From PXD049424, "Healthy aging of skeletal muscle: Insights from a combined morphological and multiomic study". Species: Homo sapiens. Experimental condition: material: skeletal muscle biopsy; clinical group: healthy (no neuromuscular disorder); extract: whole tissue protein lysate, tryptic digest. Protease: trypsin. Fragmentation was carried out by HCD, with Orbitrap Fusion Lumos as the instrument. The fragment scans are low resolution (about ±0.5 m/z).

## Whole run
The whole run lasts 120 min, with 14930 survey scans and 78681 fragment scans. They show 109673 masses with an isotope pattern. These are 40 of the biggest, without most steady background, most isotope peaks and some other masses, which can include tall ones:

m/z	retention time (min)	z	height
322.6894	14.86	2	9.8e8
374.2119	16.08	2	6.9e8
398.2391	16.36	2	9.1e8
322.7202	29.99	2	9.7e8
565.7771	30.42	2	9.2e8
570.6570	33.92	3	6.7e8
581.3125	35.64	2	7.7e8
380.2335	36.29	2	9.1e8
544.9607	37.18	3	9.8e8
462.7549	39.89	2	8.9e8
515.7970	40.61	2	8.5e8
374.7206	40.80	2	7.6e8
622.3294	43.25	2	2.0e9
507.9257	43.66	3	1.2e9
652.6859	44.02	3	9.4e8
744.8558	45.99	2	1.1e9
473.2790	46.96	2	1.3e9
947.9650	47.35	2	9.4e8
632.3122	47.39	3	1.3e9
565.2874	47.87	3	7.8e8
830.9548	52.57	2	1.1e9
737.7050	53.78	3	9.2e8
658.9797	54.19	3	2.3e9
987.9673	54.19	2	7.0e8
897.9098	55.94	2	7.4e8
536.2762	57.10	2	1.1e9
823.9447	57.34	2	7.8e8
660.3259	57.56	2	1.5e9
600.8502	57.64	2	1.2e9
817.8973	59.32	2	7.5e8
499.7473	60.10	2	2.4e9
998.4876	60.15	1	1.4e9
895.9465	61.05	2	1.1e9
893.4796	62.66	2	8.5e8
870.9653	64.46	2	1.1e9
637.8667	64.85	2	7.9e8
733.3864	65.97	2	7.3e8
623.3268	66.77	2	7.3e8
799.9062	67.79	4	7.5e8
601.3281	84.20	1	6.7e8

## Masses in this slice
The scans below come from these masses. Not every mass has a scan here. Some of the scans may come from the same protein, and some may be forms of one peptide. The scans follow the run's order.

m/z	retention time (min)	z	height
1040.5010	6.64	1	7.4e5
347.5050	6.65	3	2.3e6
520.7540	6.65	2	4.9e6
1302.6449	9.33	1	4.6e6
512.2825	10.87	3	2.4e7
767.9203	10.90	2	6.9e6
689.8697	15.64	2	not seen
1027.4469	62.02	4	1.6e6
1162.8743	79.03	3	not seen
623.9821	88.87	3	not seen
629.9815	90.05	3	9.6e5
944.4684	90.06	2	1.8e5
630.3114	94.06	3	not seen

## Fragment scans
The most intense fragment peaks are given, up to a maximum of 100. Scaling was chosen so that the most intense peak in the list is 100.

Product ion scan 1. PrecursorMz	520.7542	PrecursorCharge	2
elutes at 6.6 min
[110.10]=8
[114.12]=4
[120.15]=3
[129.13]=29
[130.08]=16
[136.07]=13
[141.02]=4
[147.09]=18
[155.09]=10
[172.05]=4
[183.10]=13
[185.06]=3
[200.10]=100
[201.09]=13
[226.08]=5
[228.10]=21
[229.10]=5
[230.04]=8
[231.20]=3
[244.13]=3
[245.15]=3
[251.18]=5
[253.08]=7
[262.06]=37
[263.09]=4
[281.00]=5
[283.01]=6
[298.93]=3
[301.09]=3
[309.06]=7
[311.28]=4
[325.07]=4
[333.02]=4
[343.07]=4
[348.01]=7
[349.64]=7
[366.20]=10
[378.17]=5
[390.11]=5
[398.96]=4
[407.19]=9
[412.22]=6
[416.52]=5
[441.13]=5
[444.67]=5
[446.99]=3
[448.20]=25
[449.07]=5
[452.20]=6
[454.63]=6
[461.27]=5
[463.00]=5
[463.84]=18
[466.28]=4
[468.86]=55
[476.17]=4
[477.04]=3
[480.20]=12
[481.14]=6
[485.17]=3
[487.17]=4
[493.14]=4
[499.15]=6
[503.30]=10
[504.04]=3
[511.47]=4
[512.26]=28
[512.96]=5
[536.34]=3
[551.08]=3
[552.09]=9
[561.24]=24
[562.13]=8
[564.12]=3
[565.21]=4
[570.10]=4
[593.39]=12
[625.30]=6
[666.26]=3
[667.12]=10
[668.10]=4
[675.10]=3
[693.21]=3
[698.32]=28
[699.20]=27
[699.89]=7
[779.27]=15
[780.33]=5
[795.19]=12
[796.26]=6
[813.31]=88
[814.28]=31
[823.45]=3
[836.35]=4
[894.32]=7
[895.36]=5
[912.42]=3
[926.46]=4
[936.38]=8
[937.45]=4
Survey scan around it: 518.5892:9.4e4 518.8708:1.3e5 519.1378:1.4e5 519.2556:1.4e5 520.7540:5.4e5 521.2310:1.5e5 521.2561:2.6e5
Proposed sequence: NIDHLGEDK
Certainty: 99%
From: Troponin T, fast skeletal muscle (TNNT3, P45378)
Fragment matches: 110.10 [immonium H], 129.13 [y1-H2O], 147.09 [y1], 200.10 [a2], 228.10 [b2], 244.13 [y2-H2O], 262.06 [y2], 325.07 [b3-H2O], 343.07 [b3], 407.19 [y7^2], 448.20 [y4], 449.07 [y4 iso1], 463.84 [y8^2], 480.20 [b4], 561.24 [y5], 562.13 [y5 iso1], 593.39 [b5], 698.32 [y6], 779.27 [b7], 780.33 [b7 iso1], 813.31 [y7], 814.28 [y7 iso1], 894.32 [b8], 926.46 [y8]

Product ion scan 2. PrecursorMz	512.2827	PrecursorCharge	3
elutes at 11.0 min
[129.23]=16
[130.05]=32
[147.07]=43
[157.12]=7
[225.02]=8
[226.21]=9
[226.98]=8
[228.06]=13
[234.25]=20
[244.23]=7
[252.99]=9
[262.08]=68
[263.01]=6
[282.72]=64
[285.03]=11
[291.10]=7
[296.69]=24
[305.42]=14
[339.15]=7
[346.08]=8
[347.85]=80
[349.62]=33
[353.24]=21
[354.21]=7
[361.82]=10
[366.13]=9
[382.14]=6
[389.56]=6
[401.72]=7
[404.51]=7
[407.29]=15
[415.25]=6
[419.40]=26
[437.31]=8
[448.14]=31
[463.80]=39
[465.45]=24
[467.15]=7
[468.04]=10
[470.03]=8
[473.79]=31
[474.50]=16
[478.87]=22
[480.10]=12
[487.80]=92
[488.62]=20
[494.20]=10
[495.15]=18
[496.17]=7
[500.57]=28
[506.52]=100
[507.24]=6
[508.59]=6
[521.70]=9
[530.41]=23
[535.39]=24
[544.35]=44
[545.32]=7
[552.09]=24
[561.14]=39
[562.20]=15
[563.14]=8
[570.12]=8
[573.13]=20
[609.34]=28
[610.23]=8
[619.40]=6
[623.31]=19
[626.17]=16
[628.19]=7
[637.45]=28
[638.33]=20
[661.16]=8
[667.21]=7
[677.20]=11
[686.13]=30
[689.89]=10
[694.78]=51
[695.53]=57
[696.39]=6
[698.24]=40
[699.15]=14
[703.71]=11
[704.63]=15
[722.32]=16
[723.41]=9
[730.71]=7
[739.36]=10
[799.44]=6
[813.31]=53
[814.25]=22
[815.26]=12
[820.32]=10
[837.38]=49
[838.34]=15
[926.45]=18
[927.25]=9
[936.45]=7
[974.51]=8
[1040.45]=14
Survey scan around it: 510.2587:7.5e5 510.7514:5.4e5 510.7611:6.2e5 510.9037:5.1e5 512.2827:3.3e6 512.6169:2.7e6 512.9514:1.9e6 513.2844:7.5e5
Compared with scan 1, the neutral mass is about 494.33 Da heavier. Recurring here: scan 1's y2, y4, y5, y6, y7, y7^2, y8 and y8^2. Moved by the same mass: scan 1's b2 to 722.32 (b6 here), b3 to 837.38 (b7 here), b4 to 974.51 (b8 here).
Proposed sequence: RKPLNIDHLGEDK
Certainty: 99%
From: Troponin T, fast skeletal muscle (TNNT3, P45378)
Fragment matches: 130.05 [y1-NH3], 147.07 [y1], 262.08 [y2], 305.42 [b5^2], 349.62 [y6^2], 361.82 [b6^2], 382.14 [b3], 407.29 [y7^2], 419.40 [b7^2], 448.14 [y4], 463.80 [y8^2], 478.87 [b8-H2O^2], 487.80 [b8^2], 506.52 [precursor-H2O^3], 535.39 [b9-H2O^2], 544.35 [b9^2], 561.14 [y5], 562.20 [y5 iso1], 609.34 [b5], 610.23 [b5 iso1], 637.45 [b11^2], 689.89 [y12^2], 694.78 [b12^2], 698.24 [y6], 699.15 [y6 iso1], 722.32 [b6], 723.41 [b6 iso1], 813.31 [y7], 814.25 [y7 iso1], 837.38 [b7], 838.34 [b7 iso1], 926.45 [y8], 974.51 [b8], 1040.45 [y9]

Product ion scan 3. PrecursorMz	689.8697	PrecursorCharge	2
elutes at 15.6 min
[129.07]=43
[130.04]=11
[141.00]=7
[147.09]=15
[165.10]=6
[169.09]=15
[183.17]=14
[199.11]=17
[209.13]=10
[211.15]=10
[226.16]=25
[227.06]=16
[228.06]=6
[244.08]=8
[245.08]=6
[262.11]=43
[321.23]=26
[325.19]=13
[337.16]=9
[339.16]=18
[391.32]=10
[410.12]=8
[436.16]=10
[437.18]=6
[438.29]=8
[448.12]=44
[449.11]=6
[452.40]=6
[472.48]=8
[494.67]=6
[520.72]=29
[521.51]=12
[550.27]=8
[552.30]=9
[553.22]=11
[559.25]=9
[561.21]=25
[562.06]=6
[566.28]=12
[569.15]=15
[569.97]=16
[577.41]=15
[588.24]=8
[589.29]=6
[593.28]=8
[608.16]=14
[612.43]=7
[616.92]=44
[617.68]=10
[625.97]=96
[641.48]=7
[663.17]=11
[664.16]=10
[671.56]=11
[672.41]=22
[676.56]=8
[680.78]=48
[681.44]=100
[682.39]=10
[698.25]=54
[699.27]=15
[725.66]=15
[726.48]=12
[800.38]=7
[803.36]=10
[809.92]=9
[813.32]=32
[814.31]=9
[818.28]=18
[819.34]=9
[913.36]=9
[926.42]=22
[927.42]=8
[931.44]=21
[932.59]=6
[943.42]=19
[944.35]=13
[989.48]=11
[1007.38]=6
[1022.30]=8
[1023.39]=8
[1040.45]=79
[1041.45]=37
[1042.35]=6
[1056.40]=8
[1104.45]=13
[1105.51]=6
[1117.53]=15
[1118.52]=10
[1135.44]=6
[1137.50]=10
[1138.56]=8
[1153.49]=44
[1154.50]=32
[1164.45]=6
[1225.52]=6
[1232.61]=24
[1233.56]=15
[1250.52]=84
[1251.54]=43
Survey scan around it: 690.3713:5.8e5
Compared with scan 2, the neutral mass is about 156.10 Da lighter. Shared peaks include that scan's y1, y2, y4, y5, y6, y7, y8 and y9. Moved by the same mass: scan 2's b3 to 226.16 (b2 here), b6 to 566.28 (b5 here), b8 to 818.28 (b7 here).
Proposed sequence: KPLNIDHLGEDK
Certainty: 99%
From: Troponin T, fast skeletal muscle (TNNT3, P45378)
Fragment matches: 129.07 [y1-H2O], 147.09 [y1], 209.13 [b2-NH3], 226.16 [b2], 244.08 [y2-H2O], 262.11 [y2], 321.23 [b3-H2O], 339.16 [b3], 436.16 [b4-NH3], 448.12 [y4], 449.11 [y4 iso1], 494.67 [b9^2], 520.72 [y9^2], 561.21 [y5], 562.06 [y5 iso1], 566.28 [b5], 577.41 [y10^2], 616.92 [b11^2 or y11-H2O^2], 625.97 [y11^2], 680.78 [precursor-H2O^2], 698.25 [y6], 699.27 [y6 iso1], 800.38 [b7-H2O], 813.32 [y7], 814.31 [y7 iso1], 818.28 [b7], 819.34 [b7 iso1], 926.42 [y8], 927.42 [y8 iso1], 931.44 [b8], 932.59 [b8 iso1], 1023.39 [y9-NH3], 1040.45 [y9], 1041.45 [y9 iso1], 1117.53 [b10], 1118.52 [b10 iso1], 1135.44 [y10-H2O], 1153.49 [y10], 1154.50 [y10 iso1], 1232.61 [b11], 1250.52 [y11], 1251.54 [y11 iso1]

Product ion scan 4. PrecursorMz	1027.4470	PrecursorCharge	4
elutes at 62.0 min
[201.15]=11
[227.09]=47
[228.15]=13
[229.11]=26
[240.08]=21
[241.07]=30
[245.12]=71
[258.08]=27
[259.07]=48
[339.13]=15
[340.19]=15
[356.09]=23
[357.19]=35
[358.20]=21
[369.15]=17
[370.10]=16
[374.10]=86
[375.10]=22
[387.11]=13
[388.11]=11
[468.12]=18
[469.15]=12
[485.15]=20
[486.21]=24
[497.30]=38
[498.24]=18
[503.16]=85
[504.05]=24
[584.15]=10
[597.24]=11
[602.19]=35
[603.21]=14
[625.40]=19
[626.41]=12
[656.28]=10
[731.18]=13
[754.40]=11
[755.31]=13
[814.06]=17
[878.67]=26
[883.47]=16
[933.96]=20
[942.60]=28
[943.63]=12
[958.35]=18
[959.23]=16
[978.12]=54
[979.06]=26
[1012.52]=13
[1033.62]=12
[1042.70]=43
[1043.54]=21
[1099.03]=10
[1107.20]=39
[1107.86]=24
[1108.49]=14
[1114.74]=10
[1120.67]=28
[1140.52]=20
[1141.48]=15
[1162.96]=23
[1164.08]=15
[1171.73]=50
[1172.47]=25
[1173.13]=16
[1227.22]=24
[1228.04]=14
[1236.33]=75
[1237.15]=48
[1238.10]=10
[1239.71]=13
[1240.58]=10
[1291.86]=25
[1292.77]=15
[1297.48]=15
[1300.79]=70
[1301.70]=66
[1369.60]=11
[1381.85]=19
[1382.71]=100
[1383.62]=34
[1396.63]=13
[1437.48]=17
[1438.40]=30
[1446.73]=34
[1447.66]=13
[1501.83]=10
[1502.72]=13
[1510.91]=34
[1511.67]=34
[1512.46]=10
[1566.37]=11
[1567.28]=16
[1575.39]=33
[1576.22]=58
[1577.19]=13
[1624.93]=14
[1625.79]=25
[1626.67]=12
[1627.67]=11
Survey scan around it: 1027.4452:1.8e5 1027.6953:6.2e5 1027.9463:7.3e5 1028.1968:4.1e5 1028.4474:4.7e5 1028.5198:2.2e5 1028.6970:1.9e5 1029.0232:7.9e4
Proposed sequence: [Acetyl]-SDEEVEQVEEQYEEEEEAQEEEEVQEEEKPRPK
Certainty: 99%
From: a variant or close relative of Troponin T, fast skeletal muscle (TNNT3, P45378)
Fragment matches: 227.09 [b2-H2O or y2-NH3], 245.12 [b2], 356.09 [b3-H2O], 374.10 [b3], 375.10 [b3 iso1], 485.15 [b4-H2O], 497.30 [y4], 503.16 [b4], 504.05 [b4 iso1], 602.19 [b5], 603.21 [b5 iso1], 625.40 [y5], 731.18 [b6], 754.40 [y6], 814.06 [y13^2], 883.47 [y7], 942.60 [y15^2], 958.35 [b8], 978.12 [y16^2], 1012.52 [y8], 1042.70 [y17^2], 1107.20 [y18^2], 1140.52 [y9], 1141.48 [y9 iso1], 1171.73 [y19^2], 1236.33 [y20^2], 1239.71 [y10], 1240.58 [y10 iso1], 1300.79 [y21^2], 1510.91 [y24^2], 1575.39 [y25^2], 1624.93 [y26^2]

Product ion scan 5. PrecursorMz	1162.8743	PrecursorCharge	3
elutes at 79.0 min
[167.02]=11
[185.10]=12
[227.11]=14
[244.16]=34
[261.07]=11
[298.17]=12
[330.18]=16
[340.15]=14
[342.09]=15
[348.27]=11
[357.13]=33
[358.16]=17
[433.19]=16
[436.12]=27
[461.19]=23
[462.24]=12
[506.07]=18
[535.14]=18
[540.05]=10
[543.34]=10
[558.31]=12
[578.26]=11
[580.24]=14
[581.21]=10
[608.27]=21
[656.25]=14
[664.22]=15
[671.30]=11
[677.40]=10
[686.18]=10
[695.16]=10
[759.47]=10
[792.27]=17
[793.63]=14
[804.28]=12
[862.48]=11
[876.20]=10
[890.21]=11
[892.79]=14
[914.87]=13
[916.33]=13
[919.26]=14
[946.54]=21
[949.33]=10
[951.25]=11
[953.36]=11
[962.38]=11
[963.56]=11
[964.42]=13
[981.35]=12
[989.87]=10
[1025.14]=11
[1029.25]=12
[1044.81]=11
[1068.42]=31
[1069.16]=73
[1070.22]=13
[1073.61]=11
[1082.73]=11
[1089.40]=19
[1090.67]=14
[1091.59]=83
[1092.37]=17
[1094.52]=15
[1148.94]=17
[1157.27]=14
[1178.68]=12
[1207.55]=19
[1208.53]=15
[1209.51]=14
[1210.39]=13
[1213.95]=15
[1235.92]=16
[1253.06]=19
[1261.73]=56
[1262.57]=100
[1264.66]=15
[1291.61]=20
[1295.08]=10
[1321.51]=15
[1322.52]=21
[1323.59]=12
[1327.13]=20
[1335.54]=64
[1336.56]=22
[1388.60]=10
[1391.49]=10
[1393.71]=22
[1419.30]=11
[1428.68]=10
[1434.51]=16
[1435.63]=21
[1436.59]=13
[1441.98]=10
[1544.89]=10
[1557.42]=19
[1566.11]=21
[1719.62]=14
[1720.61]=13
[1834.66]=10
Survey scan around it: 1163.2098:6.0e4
Proposed sequence: not identified

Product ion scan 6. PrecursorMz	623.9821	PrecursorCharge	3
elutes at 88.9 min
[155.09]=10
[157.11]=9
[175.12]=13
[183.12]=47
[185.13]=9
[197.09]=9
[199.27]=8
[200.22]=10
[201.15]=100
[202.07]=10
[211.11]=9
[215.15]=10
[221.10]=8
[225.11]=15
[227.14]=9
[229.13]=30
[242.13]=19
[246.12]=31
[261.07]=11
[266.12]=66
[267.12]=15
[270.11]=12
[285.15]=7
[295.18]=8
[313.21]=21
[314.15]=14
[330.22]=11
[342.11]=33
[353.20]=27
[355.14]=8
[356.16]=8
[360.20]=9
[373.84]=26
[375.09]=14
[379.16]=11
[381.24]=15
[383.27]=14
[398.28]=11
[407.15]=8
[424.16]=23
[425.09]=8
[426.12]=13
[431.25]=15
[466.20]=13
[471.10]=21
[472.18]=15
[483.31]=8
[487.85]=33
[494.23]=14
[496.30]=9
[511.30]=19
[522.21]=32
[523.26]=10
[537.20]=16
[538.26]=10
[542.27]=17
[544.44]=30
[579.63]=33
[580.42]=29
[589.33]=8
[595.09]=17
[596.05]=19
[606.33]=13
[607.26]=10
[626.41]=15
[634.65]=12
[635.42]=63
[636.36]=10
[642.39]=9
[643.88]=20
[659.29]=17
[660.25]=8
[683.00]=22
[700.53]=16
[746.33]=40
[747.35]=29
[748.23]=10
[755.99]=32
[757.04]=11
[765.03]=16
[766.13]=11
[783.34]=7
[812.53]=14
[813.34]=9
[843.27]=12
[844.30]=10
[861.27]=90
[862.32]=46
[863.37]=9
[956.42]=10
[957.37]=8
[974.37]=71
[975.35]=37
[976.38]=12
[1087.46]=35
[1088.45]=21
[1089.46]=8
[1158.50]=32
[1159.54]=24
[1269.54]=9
Proposed sequence: DLME[Dehydrated]LQALIDSHFEAR
Certainty: 65%
Lower-ranked matches: D[Dehydrated]LMELQALIDSHFEAR 25%
Same sequence; the site is what is uncertain.
From: Troponin T, fast skeletal muscle (TNNT3, P45378)
Fragment matches, assuming the first: 175.12 [y1], 201.15 [a2], 229.13 [b2], 246.12 [y2], 330.22 [y5^2], 342.11 [b3-H2O], 373.84 [y6^2], 375.09 [y3], 431.25 [y7^2], 471.10 [b4], 487.85 [y8^2], 522.21 [y4], 523.26 [y4 iso1], 544.44 [y9^2], 579.63 [y10^2], 606.33 [b11^2], 643.88 [y11^2], 659.29 [y5], 660.25 [y5 iso1], 700.53 [y12^2], 746.33 [y6], 755.99 [y13^2], 783.34 [b7], 843.27 [y7-H2O], 861.27 [y7], 862.32 [y7 iso1], 974.37 [y8], 975.35 [y8 iso1], 1087.46 [y9], 1088.45 [y9 iso1], 1158.50 [y10], 1159.54 [y10 iso1]

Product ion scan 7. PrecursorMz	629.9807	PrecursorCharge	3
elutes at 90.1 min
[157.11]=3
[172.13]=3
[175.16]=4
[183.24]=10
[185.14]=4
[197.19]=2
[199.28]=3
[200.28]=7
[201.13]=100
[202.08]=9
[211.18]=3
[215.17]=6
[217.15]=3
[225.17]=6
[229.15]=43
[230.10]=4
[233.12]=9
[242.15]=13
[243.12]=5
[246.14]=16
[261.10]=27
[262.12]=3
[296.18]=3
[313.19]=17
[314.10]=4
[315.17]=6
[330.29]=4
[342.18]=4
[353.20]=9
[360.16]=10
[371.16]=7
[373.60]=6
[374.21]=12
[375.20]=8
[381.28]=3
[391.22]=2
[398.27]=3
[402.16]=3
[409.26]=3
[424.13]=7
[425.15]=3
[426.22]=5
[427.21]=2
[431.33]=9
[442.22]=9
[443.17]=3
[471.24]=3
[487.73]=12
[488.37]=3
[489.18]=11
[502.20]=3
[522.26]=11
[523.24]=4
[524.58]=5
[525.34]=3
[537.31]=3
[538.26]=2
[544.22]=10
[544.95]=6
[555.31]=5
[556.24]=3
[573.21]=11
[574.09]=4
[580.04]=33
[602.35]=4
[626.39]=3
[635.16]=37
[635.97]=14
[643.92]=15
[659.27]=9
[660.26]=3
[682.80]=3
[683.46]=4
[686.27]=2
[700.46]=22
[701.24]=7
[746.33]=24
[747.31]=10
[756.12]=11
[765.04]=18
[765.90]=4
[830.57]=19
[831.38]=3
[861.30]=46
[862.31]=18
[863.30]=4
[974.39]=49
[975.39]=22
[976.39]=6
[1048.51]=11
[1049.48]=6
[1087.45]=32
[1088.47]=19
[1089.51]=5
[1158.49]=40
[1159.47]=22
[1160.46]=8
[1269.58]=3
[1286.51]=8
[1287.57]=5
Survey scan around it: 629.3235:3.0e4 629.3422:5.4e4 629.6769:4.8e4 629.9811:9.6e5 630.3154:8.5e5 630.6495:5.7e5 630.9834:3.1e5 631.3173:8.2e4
Proposed sequence: DLMELQALIDSHFEAR
Certainty: 99%
From: Troponin T, fast skeletal muscle (TNNT3, P45378)
Fragment matches: 175.16 [y1], 201.13 [a2], 229.15 [b2], 246.14 [y2], 342.18 [b3-H2O], 360.16 [b3], 373.60 [y6^2], 431.33 [y7^2], 471.24 [b4-H2O], 487.73 [y8^2], 489.18 [b4], 522.26 [y4], 523.24 [y4 iso1], 544.22 [y9^2], 580.04 [y10^2], 602.35 [b5], 643.92 [y11^2], 659.27 [y5], 660.26 [y5 iso1], 700.46 [y12^2], 746.33 [y6], 747.31 [y6 iso1], 765.04 [y13^2], 830.57 [y14^2], 861.30 [y7], 862.31 [y7 iso1], 974.39 [y8], 975.39 [y8 iso1], 1087.45 [y9], 1088.47 [y9 iso1], 1158.49 [y10], 1159.47 [y10 iso1], 1269.58 [y11-NH3], 1286.51 [y11], 1287.57 [y11 iso1]

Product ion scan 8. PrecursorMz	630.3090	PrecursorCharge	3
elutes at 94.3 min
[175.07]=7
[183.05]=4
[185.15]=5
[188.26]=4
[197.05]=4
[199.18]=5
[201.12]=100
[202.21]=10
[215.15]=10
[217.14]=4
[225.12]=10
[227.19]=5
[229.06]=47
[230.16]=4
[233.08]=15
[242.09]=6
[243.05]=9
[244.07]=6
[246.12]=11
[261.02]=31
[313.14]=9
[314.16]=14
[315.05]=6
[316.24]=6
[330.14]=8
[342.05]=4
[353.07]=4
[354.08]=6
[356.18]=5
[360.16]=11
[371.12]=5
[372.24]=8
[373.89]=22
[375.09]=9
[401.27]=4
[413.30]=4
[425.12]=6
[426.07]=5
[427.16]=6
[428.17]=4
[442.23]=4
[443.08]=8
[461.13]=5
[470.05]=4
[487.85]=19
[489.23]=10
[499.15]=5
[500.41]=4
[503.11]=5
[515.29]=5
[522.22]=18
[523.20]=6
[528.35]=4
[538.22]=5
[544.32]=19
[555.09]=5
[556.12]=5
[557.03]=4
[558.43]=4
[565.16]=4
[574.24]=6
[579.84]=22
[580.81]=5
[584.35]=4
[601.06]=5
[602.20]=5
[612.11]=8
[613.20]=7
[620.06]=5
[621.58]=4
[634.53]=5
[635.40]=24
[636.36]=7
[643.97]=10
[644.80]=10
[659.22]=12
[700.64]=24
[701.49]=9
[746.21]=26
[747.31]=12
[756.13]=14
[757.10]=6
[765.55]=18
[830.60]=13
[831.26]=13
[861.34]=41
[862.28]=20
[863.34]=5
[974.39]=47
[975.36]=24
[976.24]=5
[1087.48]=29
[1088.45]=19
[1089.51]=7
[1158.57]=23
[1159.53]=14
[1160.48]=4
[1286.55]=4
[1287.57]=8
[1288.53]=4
Against scan 7, the neutral mass is about 0.98 Da heavier. Shared peaks include scan 7's y7, y8, y8^2, y9, y9^2, y10, y10^2 and y12^2.
Proposed sequence: DLMELQ[Deamidated]ALIDSHFEAR
Certainty: 85%
Lower-ranked matches: DLMELQALIDSHFEAR isolated at M+1 10%
The 1 Da shift has two readings: isotope or deamidation.
From: Troponin T, fast skeletal muscle (TNNT3, P45378)
Fragment matches, assuming the first: 175.07 [y1], 201.12 [a2], 229.06 [b2], 246.12 [y2], 330.14 [y5^2], 342.05 [b3-H2O], 360.16 [b3], 373.89 [y6^2], 487.85 [y8^2], 489.23 [b4], 522.22 [y4], 523.20 [y4 iso1], 544.32 [y9^2], 574.24 [a5], 579.84 [y10^2], 602.20 [b5], 635.40 [y11-H2O^2], 644.80 [y11^2], 659.22 [y5], 700.64 [y12^2], 746.21 [y6], 747.31 [y6 iso1], 765.55 [y13^2], 831.26 [y14^2], 861.34 [y7], 862.28 [y7 iso1], 974.39 [y8], 975.36 [y8 iso1], 1087.48 [y9], 1088.45 [y9 iso1], 1158.57 [y10], 1159.53 [y10 iso1], 1287.57 [y11], 1288.53 [y11 iso1]

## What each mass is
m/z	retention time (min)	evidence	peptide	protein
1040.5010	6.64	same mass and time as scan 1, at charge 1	NIDHLGEDK	TNNT3
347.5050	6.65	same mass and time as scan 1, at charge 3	NIDHLGEDK	TNNT3
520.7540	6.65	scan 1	NIDHLGEDK	TNNT3
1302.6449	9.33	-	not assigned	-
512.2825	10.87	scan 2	RKPLNIDHLGEDK	TNNT3
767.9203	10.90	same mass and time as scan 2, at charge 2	RKPLNIDHLGEDK	TNNT3
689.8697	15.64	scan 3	KPLNIDHLGEDK	TNNT3
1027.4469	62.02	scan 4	[Acetyl]-SDEEVEQVEEQYEEEEEAQEEEEVQEEEKPRPK	a variant or close relative of TNNT3
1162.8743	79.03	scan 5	not assigned	-
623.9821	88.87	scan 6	DLME[Dehydrated]LQALIDSHFEAR (site uncertain)	TNNT3
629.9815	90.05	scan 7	DLMELQALIDSHFEAR	TNNT3
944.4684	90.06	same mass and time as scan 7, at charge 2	DLMELQALIDSHFEAR	TNNT3
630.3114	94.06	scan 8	DLMELQ[Deamidated]ALIDSHFEAR	TNNT3

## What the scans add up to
- Scans 1, 2, 3, 4, 6, 7 and 8: 5 peptides of Troponin T, fast skeletal muscle (TNNT3, P45378) or of its close relatives.